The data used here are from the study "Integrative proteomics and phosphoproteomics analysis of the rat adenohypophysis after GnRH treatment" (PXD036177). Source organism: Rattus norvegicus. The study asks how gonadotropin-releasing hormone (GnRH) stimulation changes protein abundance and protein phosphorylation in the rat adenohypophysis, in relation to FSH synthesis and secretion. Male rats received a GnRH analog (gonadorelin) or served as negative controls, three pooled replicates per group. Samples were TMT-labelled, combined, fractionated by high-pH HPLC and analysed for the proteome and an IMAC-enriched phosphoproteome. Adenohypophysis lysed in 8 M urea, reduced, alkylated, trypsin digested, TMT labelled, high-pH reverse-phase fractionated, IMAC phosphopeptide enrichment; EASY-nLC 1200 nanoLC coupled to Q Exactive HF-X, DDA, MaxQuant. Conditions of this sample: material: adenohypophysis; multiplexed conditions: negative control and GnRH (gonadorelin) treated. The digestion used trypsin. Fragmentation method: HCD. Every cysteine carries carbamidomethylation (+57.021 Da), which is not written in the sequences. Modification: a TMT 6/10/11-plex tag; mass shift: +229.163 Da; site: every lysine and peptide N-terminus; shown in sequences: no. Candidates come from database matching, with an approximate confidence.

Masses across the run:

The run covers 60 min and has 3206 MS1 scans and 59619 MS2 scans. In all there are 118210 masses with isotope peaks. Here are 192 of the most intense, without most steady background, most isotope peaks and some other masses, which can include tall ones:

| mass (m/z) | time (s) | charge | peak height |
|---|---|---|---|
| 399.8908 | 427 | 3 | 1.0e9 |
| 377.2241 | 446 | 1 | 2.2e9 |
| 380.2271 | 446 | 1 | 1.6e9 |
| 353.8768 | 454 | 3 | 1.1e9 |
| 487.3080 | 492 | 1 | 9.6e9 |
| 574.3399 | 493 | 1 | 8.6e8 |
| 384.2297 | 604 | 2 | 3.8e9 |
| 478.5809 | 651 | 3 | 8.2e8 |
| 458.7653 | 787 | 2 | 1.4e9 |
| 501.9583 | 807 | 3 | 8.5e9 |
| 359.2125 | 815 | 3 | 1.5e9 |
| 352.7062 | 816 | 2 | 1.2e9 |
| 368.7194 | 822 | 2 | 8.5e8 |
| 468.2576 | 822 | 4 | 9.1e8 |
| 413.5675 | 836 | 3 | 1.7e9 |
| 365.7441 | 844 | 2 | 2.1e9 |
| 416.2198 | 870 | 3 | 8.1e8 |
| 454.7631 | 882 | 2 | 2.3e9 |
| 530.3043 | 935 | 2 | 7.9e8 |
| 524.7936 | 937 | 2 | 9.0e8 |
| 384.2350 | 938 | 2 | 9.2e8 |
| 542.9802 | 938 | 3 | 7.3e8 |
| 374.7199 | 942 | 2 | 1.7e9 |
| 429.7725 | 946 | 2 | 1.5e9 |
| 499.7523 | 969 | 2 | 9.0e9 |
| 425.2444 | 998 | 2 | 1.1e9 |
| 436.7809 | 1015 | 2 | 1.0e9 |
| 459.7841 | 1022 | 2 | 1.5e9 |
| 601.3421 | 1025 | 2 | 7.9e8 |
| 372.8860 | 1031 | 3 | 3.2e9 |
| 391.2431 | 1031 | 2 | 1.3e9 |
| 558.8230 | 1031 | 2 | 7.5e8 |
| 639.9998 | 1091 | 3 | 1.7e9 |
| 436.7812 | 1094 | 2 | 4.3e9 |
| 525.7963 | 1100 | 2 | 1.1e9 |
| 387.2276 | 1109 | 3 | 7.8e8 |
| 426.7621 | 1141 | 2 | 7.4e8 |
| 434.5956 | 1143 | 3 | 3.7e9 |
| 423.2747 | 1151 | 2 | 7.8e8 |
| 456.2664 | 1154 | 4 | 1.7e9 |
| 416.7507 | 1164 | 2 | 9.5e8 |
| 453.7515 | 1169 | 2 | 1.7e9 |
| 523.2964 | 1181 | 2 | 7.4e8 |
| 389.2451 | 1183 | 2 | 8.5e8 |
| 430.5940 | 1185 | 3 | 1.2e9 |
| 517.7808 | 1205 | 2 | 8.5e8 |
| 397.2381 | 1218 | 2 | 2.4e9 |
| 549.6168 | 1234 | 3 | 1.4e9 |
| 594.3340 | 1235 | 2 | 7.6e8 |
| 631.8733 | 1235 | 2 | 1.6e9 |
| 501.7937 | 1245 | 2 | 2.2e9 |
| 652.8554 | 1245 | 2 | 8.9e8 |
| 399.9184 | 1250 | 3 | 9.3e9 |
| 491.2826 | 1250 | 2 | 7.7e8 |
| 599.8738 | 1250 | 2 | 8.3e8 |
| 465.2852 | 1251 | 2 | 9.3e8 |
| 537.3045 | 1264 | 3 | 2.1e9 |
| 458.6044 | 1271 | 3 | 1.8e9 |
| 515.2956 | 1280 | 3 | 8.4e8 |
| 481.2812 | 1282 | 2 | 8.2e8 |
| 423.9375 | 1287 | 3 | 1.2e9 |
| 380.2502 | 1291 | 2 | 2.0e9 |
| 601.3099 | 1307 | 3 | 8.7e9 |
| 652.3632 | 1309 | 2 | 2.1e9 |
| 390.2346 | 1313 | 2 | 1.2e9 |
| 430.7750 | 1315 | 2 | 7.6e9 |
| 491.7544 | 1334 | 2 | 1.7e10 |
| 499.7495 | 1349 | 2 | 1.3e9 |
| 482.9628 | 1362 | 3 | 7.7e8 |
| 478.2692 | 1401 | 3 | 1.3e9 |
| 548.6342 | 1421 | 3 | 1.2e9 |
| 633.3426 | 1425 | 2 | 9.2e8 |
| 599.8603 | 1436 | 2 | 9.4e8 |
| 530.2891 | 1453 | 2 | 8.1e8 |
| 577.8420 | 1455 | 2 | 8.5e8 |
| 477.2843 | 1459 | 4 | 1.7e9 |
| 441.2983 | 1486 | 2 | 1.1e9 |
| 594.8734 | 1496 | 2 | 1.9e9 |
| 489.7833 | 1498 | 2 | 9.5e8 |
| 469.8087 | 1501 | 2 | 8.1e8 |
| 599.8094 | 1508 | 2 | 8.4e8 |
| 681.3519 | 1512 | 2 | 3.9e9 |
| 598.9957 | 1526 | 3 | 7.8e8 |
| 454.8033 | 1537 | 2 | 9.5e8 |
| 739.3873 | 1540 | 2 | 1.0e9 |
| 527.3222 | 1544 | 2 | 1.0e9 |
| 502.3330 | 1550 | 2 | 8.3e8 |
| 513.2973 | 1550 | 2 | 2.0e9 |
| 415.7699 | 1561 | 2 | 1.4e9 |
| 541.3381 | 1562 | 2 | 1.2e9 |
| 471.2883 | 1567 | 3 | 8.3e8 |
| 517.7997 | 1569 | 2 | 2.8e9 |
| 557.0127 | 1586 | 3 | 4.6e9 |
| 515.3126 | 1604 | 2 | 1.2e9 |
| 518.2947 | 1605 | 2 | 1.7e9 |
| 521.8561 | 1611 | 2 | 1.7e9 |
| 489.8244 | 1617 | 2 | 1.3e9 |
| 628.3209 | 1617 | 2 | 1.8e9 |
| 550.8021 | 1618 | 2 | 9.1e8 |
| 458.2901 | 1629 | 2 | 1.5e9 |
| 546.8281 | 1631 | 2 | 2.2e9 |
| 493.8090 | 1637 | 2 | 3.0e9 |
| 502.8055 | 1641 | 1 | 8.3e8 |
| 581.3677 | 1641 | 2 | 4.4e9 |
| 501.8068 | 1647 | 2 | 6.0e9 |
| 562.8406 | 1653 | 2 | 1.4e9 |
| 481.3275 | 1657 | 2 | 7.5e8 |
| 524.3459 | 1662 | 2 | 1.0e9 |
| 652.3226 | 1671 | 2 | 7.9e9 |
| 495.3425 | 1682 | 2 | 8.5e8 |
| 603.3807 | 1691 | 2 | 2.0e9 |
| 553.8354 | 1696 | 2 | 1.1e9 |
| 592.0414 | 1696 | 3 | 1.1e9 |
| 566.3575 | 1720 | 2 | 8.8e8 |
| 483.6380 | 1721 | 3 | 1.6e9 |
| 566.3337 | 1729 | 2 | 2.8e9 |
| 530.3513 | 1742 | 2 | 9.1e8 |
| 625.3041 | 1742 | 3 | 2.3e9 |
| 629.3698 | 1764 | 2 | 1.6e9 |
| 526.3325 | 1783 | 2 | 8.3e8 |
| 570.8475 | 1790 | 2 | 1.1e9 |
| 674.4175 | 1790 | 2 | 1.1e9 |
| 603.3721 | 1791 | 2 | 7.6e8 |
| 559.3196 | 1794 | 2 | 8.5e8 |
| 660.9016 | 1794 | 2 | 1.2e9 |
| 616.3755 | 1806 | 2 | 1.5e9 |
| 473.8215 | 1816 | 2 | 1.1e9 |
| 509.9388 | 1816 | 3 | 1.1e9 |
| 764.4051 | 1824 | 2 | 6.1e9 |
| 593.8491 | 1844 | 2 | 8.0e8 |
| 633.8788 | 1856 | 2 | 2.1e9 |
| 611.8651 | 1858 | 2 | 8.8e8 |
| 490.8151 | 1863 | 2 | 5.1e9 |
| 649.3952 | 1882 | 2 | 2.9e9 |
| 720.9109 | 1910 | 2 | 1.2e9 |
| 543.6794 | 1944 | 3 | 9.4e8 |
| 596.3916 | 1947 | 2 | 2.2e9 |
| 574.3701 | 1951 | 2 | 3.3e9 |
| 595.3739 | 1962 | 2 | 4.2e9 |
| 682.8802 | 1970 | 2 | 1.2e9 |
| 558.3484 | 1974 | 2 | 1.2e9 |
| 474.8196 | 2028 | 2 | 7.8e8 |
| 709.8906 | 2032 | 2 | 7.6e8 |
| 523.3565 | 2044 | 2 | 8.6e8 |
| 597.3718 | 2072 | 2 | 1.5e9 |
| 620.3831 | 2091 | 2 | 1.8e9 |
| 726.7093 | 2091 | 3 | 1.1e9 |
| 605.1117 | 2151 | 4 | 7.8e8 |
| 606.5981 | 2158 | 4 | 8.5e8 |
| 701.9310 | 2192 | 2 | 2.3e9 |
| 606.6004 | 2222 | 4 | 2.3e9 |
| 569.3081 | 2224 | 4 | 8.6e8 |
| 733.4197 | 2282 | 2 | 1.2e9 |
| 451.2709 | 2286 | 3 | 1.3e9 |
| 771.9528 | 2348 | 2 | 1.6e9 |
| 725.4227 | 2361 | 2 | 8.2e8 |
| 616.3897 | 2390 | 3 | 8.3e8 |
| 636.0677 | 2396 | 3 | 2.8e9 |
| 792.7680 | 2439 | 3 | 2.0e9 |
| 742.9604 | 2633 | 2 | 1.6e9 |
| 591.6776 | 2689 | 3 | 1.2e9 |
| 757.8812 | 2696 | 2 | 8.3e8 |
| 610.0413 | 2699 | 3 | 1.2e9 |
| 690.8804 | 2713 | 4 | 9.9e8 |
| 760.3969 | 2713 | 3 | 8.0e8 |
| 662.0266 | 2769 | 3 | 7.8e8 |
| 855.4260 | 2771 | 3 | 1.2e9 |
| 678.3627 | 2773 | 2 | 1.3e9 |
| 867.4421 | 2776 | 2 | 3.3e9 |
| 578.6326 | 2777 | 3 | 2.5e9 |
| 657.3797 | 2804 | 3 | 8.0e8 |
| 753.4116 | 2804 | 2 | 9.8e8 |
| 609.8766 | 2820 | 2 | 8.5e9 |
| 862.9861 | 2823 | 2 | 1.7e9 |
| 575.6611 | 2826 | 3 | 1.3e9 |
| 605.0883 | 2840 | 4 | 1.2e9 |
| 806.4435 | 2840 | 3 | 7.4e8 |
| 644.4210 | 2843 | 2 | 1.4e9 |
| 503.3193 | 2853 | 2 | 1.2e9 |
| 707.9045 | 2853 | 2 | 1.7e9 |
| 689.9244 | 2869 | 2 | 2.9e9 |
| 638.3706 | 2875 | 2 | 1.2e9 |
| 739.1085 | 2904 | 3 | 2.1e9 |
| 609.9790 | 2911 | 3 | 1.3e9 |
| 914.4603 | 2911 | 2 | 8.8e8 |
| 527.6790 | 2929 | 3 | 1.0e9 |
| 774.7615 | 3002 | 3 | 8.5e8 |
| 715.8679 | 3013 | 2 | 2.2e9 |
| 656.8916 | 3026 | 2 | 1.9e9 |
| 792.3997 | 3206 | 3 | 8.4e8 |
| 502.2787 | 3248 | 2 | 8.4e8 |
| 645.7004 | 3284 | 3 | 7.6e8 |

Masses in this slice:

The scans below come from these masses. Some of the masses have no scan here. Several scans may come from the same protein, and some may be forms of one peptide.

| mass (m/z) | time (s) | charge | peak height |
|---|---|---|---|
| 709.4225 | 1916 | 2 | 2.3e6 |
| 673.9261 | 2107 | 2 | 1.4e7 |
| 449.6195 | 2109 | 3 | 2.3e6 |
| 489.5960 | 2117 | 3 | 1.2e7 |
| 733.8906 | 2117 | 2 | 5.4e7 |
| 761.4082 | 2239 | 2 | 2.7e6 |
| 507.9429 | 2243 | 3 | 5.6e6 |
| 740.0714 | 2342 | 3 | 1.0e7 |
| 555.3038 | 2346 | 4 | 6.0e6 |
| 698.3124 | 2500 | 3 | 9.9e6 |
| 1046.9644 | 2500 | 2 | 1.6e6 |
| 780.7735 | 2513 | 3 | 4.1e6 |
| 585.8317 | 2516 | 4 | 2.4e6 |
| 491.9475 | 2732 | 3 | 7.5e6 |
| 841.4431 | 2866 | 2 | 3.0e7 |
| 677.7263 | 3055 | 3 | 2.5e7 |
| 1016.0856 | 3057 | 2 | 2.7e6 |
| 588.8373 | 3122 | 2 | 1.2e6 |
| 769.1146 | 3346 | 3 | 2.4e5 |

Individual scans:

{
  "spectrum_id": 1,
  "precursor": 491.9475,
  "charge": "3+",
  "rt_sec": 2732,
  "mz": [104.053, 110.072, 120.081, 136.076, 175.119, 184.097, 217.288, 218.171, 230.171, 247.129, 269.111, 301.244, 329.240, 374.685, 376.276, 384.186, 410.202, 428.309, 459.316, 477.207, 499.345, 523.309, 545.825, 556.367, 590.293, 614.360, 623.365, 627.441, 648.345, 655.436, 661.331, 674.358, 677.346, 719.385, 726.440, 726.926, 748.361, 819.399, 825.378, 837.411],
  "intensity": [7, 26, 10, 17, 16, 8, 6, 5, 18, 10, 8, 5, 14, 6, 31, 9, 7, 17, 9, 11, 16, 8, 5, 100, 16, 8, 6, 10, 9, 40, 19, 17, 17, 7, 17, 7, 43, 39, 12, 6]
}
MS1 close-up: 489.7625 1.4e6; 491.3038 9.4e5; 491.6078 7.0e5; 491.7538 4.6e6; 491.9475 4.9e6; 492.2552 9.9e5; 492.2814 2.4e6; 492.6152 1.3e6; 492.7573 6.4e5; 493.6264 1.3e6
First choice: unknown

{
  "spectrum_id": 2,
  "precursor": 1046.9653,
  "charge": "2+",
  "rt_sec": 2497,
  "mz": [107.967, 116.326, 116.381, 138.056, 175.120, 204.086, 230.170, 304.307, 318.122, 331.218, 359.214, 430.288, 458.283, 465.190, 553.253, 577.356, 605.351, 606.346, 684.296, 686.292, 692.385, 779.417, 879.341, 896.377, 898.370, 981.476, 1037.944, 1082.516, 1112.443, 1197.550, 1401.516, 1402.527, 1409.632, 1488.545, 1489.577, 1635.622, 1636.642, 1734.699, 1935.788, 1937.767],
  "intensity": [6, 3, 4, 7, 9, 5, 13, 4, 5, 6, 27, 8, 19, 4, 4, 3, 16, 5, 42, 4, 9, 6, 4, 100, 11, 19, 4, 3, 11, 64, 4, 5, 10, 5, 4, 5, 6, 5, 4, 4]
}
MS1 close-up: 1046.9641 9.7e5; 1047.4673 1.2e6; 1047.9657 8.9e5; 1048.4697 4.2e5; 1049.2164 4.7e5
First choice: EVFSSSDTDPDMAFCR [high, 99%]
Ion assignments: 175.12 (y1); 553.25 (y4); 684.30 (y5); 896.38 (y7); 1112.44 (y9); 1635.62 (y14); 1734.70 (y15); 359.21 (b1); 458.28 (b2); 605.35 (b3); 692.39 (b4); 779.42 (b5); 981.48 (b7); 1082.52 (b8); 1197.55 (b9); 1409.63 (b11); 318.12 (y2-NH3); 465.19 (y3-NH3); 879.34 (y7-NH3); 331.22 (a1); 430.29 (a2); 577.36 (a3); 1037.94 (precursor-H2O^2+); 230.17 (cleaved tag)

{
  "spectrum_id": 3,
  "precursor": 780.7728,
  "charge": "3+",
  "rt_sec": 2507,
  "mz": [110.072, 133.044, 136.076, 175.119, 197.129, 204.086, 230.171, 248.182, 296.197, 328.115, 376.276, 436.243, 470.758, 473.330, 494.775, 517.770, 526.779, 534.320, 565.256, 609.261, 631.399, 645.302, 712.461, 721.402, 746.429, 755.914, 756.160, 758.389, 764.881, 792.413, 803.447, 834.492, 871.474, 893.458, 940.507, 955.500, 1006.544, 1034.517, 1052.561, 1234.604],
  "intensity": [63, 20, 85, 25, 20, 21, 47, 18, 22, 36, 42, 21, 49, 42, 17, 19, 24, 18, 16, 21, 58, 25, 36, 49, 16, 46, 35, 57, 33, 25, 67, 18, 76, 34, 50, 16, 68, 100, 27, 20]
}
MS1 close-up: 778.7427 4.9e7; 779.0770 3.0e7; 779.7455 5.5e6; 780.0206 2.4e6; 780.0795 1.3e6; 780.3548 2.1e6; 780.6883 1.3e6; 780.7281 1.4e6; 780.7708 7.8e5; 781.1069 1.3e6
First choice: NVAYDTLPVVVHGN(+0.98)GPTK [fairly high, 85%]
Ion assignments: 376.28 (y1); 631.40 (y4); 746.43 (y5); 803.45 (y6); 940.51 (y7); 470.76 (y7^2+); 792.41 (b5); 893.46 (b6); 1006.54 (b7); 296.20 (internal PVV); 110.07 (imm H); 136.08 (imm Y); 230.17 (cleaved tag)

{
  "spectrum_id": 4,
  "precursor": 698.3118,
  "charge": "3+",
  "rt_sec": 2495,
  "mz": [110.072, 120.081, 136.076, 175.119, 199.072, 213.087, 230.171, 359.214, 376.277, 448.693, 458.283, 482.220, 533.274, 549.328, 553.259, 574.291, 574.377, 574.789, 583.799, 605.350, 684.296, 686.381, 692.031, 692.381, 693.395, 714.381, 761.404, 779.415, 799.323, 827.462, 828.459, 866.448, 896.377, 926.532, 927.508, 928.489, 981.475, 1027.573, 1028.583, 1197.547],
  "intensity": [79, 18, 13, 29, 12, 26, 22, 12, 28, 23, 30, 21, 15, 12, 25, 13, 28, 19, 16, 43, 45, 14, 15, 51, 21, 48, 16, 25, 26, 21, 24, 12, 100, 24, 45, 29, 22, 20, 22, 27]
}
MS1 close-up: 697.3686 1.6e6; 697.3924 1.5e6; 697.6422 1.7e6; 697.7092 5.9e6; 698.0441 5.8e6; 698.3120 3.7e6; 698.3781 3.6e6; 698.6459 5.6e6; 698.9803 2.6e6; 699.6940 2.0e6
Same neutral mass as scan 2, at another charge and at about the same time. Recurring here: that scan's b4, b5, b7, b9, y1, y4, y5 and y7.
First choice: EVFSSSDTDPDMAFCR [high, 99%]
Ion assignments: 175.12 (y1); 482.22 (y3); 553.26 (y4); 684.30 (y5); 799.32 (y6); 896.38 (y7); 448.69 (y7^2+); 359.21 (b1); 458.28 (b2); 605.35 (b3); 692.38 (b4); 779.42 (b5); 866.45 (b6); 981.48 (b7); 1197.55 (b9); 761.40 (b5-H2O); 213.09 (internal DP); 120.08 (imm F); 230.17 (cleaved tag)

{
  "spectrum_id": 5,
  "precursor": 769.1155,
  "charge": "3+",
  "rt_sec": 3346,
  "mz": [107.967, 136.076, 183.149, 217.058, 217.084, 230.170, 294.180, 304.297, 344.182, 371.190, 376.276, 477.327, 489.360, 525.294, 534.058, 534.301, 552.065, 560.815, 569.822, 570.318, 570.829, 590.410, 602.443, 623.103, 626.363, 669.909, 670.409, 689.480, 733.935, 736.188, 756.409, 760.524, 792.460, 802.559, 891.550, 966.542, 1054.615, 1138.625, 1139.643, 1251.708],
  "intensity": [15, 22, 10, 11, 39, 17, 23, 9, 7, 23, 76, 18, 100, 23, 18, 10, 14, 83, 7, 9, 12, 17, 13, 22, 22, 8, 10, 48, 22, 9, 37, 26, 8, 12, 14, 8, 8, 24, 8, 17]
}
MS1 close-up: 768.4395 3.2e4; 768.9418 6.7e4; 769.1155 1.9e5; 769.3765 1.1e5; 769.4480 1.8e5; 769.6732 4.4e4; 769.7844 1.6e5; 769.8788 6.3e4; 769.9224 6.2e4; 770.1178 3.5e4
First choice: PAEQTPLTALYMASLIK [high, 99%]
Ion assignments: 376.28 (y1); 489.36 (y2); 602.44 (y3); 689.48 (y4); 760.52 (y5); 891.55 (y6); 1054.62 (y7); 670.41 (y10^2+); 756.41 (b5); 966.54 (b7); 1138.63 (b9); 1251.71 (b10); 136.08 (imm Y); 230.17 (cleaved tag)

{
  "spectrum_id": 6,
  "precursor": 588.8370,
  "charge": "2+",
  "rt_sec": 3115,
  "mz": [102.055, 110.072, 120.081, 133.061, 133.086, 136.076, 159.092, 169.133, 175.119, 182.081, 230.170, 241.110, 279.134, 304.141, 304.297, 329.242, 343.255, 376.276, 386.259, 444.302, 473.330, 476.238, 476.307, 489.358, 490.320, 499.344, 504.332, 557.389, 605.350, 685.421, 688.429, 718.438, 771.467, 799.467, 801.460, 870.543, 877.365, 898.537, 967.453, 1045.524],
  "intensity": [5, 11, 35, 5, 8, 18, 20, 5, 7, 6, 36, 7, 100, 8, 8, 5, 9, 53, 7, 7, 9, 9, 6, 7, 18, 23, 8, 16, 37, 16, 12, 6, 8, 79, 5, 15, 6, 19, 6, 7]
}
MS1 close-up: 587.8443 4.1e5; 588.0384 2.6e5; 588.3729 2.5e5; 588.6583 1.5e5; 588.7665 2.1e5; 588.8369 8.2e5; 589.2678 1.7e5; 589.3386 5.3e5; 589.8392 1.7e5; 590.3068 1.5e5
First choice: VGLWNVPY [fairly high, 95%]; else VGIWNVPY [very low, 5%]
These differ only by I and L, which have the same mass.
Ion assignments, taking the likeliest candidate: 182.08 (y1); 279.13 (y2); 329.24 (b1); 386.26 (b2); 499.34 (b3); 685.42 (b4); 799.47 (b5); 898.54 (b6); 771.47 (a5); 870.54 (a6); 136.08 (imm Y); 159.09 (imm W); 230.17 (cleaved tag)

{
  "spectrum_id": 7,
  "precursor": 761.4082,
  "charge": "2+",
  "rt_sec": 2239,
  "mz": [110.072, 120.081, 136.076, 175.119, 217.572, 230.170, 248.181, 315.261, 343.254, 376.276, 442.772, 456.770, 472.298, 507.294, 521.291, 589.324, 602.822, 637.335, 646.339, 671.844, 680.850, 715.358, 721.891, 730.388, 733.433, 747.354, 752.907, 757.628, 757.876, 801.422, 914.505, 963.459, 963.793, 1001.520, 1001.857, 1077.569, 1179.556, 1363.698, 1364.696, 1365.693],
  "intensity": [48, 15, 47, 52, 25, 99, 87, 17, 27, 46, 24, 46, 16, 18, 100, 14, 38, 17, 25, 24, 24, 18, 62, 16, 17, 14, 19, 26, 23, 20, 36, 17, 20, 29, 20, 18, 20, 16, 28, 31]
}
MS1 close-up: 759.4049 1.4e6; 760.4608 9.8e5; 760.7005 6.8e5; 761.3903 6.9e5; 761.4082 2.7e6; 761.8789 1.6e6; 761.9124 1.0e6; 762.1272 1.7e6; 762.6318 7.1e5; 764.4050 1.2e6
First choice: LEEEALYAAQR [high, 99%]
Ion assignments: 175.12 (y1); 1179.56 (y10); 343.25 (b1); 472.30 (b2); 730.39 (b4); 801.42 (b5); 914.51 (b6); 1077.57 (b7); 315.26 (a1); 136.08 (imm Y); 230.17 (cleaved tag)

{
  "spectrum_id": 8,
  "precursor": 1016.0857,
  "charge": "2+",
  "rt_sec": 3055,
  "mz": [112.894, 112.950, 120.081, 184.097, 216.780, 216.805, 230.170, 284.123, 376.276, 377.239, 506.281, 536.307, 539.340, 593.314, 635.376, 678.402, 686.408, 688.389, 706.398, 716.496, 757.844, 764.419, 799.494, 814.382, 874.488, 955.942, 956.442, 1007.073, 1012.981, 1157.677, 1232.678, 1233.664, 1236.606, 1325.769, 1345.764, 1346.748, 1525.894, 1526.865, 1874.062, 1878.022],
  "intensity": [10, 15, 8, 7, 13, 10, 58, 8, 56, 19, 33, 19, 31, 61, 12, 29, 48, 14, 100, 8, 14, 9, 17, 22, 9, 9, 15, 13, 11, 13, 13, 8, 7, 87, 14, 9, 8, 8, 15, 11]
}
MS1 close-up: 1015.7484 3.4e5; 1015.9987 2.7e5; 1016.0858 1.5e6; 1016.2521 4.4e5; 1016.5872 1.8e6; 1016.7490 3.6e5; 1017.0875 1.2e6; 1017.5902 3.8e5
First choice: FESLPAGSTLIFYK [high, 99%]
Ion assignments: 376.28 (y1); 539.34 (y2); 686.41 (y3); 799.49 (y4); 1157.68 (y8); 1325.77 (y10); 1525.89 (y12); 377.24 (b1); 506.28 (b2); 593.31 (b3); 706.40 (b4); 874.49 (b6); 1232.68 (b10); 1345.76 (b11); 688.39 (b4-H2O); 678.40 (a4); 1007.07 (precursor-H2O^2+); 120.08 (imm F); 230.17 (cleaved tag)

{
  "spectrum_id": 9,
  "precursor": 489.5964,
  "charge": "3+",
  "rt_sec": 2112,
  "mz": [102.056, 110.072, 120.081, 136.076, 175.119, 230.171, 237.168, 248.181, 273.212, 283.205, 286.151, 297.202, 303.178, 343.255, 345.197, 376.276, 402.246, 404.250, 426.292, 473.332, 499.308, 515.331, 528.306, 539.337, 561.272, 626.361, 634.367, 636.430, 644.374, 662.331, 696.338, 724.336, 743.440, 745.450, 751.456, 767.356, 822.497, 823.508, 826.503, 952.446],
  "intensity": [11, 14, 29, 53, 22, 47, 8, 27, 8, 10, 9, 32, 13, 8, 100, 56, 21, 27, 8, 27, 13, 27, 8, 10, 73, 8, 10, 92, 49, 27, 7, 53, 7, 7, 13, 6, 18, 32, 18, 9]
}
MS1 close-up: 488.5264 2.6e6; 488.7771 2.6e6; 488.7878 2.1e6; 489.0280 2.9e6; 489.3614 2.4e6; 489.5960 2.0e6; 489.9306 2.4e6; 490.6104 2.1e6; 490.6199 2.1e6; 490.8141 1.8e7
First choice: SEDYVELVQR [high, 99%]
Ion assignments: 175.12 (y1); 303.18 (y2); 402.25 (y3); 515.33 (y4); 644.37 (y5); 743.44 (y6); 561.27 (b3); 724.34 (b4); 952.45 (b6); 286.15 (y2-NH3); 626.36 (y5-H2O); 696.34 (a4); 102.06 (imm E); 136.08 (imm Y); 230.17 (cleaved tag)

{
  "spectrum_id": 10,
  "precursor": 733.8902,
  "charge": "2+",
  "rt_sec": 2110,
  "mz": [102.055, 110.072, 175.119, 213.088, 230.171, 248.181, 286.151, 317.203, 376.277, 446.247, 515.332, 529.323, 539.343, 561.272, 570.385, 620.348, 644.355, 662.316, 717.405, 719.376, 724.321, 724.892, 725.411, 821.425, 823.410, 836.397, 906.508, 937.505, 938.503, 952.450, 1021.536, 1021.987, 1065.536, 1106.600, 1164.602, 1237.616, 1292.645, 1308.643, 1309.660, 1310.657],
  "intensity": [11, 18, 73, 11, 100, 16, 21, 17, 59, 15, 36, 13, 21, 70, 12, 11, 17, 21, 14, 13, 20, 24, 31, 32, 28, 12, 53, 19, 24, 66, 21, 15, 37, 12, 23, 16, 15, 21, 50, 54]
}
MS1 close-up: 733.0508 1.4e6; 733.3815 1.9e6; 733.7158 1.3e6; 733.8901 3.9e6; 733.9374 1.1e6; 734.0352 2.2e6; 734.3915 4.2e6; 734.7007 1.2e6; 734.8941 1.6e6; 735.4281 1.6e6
Same neutral mass as scan 9, in a different charge state and at about the same time. The peaks in common include scan 9's b3, b6, y1 and y4.
First choice: SEDYVELVQR [high, 99%]
Ion assignments: 175.12 (y1); 515.33 (y4); 906.51 (y7); 1021.54 (y8); 317.20 (b1); 446.25 (b2); 561.27 (b3); 823.41 (b5); 952.45 (b6); 1065.54 (b7); 1164.60 (b8); 286.15 (y2-NH3); 724.89 (precursor-H2O^2+); 102.06 (imm E); 230.17 (cleaved tag)

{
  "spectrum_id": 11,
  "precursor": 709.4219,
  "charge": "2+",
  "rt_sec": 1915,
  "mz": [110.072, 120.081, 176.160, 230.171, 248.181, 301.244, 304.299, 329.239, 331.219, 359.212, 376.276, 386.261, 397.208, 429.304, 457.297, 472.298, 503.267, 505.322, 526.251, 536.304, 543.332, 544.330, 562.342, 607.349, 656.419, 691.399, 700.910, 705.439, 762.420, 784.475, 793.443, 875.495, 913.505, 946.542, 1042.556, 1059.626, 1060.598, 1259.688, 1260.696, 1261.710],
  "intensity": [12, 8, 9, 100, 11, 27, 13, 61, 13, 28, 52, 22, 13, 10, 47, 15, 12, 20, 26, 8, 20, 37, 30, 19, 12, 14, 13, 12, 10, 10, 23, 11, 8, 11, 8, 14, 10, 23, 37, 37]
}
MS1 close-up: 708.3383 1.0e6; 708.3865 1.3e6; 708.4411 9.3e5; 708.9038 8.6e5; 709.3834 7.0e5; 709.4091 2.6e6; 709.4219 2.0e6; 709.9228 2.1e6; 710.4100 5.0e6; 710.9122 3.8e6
First choice: ELALQEEK [medium, 80%]; else EIALQEEK [very low, 20%]
These differ only by I and L, which have the same mass.
Ion assignments, taking the likeliest candidate: 376.28 (y1); 505.32 (y2); 762.42 (y4); 875.50 (y5); 946.54 (y6); 1059.63 (y7); 359.21 (b1); 472.30 (b2); 543.33 (b3); 656.42 (b4); 784.48 (b5); 913.51 (b6); 1042.56 (b7); 331.22 (a1); 700.91 (precursor-NH3^2+); 230.17 (cleaved tag)

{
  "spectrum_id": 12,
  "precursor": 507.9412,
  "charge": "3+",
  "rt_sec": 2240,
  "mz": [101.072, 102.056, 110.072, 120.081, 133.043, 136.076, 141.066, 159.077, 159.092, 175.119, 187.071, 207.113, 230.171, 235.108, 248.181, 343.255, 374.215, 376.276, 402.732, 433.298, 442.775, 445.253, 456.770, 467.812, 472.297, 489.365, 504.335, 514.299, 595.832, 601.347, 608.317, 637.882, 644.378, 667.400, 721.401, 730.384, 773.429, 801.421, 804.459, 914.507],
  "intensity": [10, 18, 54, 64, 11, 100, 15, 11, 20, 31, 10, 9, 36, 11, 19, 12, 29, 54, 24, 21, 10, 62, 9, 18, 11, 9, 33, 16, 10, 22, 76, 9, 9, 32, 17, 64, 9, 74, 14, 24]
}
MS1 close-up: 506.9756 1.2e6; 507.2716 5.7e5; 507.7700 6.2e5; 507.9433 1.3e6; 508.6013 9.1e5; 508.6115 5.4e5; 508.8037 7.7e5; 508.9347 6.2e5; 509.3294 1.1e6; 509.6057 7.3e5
Same neutral mass as scan 7, in a different charge state and at about the same time. Recurring here: that scan's b1, b2, b4, b5, b6 and y1.
First choice: LEEEALYAAQR [high, 99%]
Ion assignments: 175.12 (y1); 374.22 (y3); 445.25 (y4); 608.32 (y5); 721.40 (y6); 343.26 (b1); 472.30 (b2); 601.35 (b3); 730.38 (b4); 801.42 (b5); 914.51 (b6); 773.43 (a5); 207.11 (internal YA-CO); 235.11 (internal YA); 101.07 (imm Q); 102.06 (imm E); 136.08 (imm Y); 230.17 (cleaved tag)

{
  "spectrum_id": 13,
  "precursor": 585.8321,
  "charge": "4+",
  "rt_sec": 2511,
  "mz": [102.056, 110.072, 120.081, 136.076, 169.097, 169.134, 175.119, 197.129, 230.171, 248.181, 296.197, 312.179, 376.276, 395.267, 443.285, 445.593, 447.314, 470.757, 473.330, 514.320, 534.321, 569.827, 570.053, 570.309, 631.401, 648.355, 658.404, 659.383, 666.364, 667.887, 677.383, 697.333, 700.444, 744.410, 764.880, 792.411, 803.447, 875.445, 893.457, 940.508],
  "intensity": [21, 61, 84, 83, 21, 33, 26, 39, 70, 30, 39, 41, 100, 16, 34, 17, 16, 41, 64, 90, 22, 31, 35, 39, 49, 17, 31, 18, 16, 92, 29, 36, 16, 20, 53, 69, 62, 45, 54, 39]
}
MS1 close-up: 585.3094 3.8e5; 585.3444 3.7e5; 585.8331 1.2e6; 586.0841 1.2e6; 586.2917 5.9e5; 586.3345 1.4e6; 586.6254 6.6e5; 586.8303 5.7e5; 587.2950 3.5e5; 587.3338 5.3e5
The same neutral mass as scan 3, in a different charge state and at about the same time. Shared peaks include scan 3's b5, b6, y1, y4, y6, y7 and y7^2+.
First choice: NVAYDTLPVVVHGN(+0.98)GPTK [fairly high, 95%]
Ion assignments: 376.28 (y1); 631.40 (y4); 803.45 (y6); 940.51 (y7); 470.76 (y7^2+); 569.83 (y9^2+); 667.89 (y11^2+); 445.59 (y11^3+); 666.36 (y17^3+); 443.29 (b2); 514.32 (b3); 677.38 (b4); 792.41 (b5); 893.46 (b6); 875.45 (b6-H2O); 169.13 (internal PV-CO); 197.13 (internal PV); 296.20 (internal PVV); 395.27 (internal PVVV); 110.07 (imm H); 136.08 (imm Y); 230.17 (cleaved tag)

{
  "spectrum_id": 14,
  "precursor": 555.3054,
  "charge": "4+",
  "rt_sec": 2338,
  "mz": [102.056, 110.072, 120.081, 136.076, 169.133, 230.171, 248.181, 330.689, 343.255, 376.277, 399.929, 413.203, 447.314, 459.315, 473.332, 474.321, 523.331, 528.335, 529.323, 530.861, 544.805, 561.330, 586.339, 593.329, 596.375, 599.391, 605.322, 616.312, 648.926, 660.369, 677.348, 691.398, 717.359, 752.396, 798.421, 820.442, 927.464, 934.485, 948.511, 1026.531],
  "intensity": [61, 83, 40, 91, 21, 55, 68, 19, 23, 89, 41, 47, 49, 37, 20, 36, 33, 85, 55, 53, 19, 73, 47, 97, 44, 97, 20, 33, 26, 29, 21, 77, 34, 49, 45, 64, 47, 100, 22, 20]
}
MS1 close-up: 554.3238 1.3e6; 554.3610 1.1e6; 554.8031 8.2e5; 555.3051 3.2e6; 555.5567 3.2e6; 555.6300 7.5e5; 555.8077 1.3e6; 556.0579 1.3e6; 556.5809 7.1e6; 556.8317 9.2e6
First choice: LAGGYENVPTVDIHM(+15.99)K [high, 99%]
Ion assignments: 376.28 (y1); 660.37 (y3); 330.69 (y3^2+); 544.81 (y7^2+); 593.33 (y8^2+); 343.26 (b1); 528.34 (b4); 691.40 (b5); 820.44 (b6); 934.49 (b7); 459.32 (y2-CH4SO); 596.38 (y3-CH4SO); 561.33 (y8-CH4SO^2+); 413.20 (internal PTVD); 102.06 (imm E); 110.07 (imm H); 136.08 (imm Y); 230.17 (cleaved tag)
Looks chimeric with: EQETPVFTELSR, 3+, precursor 555.63. Ions: 605.32 (y5); 616.31 (b3); 717.36 (b4); 752.40 (y6); 948.51 (y8)

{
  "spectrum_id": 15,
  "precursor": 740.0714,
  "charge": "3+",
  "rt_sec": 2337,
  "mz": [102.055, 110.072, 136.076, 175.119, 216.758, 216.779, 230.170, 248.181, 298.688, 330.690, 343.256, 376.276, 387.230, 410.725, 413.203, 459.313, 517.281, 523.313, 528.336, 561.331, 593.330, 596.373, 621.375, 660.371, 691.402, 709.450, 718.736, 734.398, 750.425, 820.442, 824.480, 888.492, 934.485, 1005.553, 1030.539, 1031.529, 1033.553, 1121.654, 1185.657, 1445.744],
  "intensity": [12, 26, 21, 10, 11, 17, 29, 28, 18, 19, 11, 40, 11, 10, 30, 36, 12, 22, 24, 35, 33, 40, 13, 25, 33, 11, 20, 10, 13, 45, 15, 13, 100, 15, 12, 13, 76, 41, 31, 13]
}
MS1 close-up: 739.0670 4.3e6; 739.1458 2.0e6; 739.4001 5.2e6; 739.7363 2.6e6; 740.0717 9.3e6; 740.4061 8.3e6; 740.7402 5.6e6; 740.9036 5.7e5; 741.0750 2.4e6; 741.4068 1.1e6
Same neutral mass as scan 14, at another charge and at about the same time. Shared peaks include scan 14's b4, b5, b6, b7, y1, y3, y3^2+ and y8^2+.
First choice: LAGGYENVPTVDIHM(+15.99)K [high, 99%]
Ion assignments: 376.28 (y1); 523.31 (y2); 660.37 (y3); 330.69 (y3^2+); 387.23 (y4^2+); 888.49 (y5); 1185.66 (y8); 593.33 (y8^2+); 343.26 (b1); 528.34 (b4); 691.40 (b5); 820.44 (b6); 934.49 (b7); 1033.55 (b8); 1445.74 (b12); 459.31 (y2-CH4SO); 596.37 (y3-CH4SO); 298.69 (y3-CH4SO^2+); 824.48 (y5-CH4SO); 1121.65 (y8-CH4SO); 561.33 (y8-CH4SO^2+); 1005.55 (a8); 718.74 (precursor-CH4SO^3+); 734.40 (precursor-NH3^3+); 413.20 (internal PTVD); 102.06 (imm E); 110.07 (imm H); 136.08 (imm Y); 230.17 (cleaved tag)

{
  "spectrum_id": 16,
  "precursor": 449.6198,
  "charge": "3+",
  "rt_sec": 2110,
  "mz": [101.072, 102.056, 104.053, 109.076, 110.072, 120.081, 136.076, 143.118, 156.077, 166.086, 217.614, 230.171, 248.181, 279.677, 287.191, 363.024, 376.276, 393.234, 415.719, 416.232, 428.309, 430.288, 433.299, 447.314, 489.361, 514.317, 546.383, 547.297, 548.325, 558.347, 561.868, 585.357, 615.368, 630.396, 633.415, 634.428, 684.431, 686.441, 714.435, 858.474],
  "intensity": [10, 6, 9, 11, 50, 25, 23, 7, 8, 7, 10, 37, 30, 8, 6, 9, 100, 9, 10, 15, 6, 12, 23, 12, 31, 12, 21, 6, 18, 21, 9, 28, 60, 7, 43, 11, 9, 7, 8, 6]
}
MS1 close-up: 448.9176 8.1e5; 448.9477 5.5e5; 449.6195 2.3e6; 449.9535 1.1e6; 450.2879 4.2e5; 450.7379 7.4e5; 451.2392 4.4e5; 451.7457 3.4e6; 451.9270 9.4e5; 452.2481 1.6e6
First choice: SLQGVSGLK [high, 99%]
Ion assignments: 376.28 (y1); 489.36 (y2); 546.38 (y3); 633.42 (y4); 430.29 (b2); 558.35 (b3); 615.37 (b4); 714.44 (b5); 686.44 (a5); 101.07 (imm Q); 230.17 (cleaved tag)

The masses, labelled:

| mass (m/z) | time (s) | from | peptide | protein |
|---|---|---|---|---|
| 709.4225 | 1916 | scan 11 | ELALQEEK (I or L uncertain) | Ap1ar |
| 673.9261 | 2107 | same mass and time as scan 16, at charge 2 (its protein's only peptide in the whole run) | SLQGVSGLK | Sptlc1 (rests on one peptide) |
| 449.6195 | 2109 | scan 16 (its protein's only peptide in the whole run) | SLQGVSGLK | Sptlc1 (rests on one peptide) |
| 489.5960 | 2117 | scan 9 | SEDYVELVQR | Plod3 |
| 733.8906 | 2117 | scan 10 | SEDYVELVQR | Plod3 |
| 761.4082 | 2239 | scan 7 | LEEEALYAAQR | Ap1ar |
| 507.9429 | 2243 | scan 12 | LEEEALYAAQR | Ap1ar |
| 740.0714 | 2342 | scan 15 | LAGGYENVPTVDIHM(+15.99)K | Plod3 |
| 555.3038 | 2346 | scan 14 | LAGGYENVPTVDIHM(+15.99)K | Plod3 |
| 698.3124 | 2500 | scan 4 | EVFSSSDTDPDMAFCR | Plod3 |
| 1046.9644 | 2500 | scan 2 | EVFSSSDTDPDMAFCR | Plod3 |
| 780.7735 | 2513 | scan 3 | NVAYDTLPVVVHGN(+0.98)GPTK | Plod3 |
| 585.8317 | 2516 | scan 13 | NVAYDTLPVVVHGN(+0.98)GPTK | Plod3 |
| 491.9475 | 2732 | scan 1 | unassigned | - |
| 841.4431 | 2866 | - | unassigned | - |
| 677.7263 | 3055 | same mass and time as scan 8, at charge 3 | FESLPAGSTLIFYK | Tor1aip1 (or a close relative) |
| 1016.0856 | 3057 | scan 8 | FESLPAGSTLIFYK | Tor1aip1 (or a close relative) |
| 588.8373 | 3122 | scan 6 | VGLWNVPY | Plod3 (or a close relative) |
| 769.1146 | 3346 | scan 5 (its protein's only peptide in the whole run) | PAEQTPLTALYMASLIK | Aldh1a7 (rests on one peptide) |

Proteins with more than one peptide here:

- Scans 2, 3, 4, 6, 9, 10, 13, 14 and 15: 5 peptides of Multifunctional procollagen lysine hydroxylase and glycosyltransferase LH3 (Plod3, Q5U367). These scans cover residues 245-262, 444-453, 456-463, 483-498 and 603-618 of its 741 residues. 1 of the peptides could also come from a close relative.
- Scans 7, 11 and 12: 2 peptides of Adaptor-related protein complex 1 associated regulatory protein (Ap1ar, F1M9P0). These scans cover residues 205-212 and 215-225 of its 411 residues.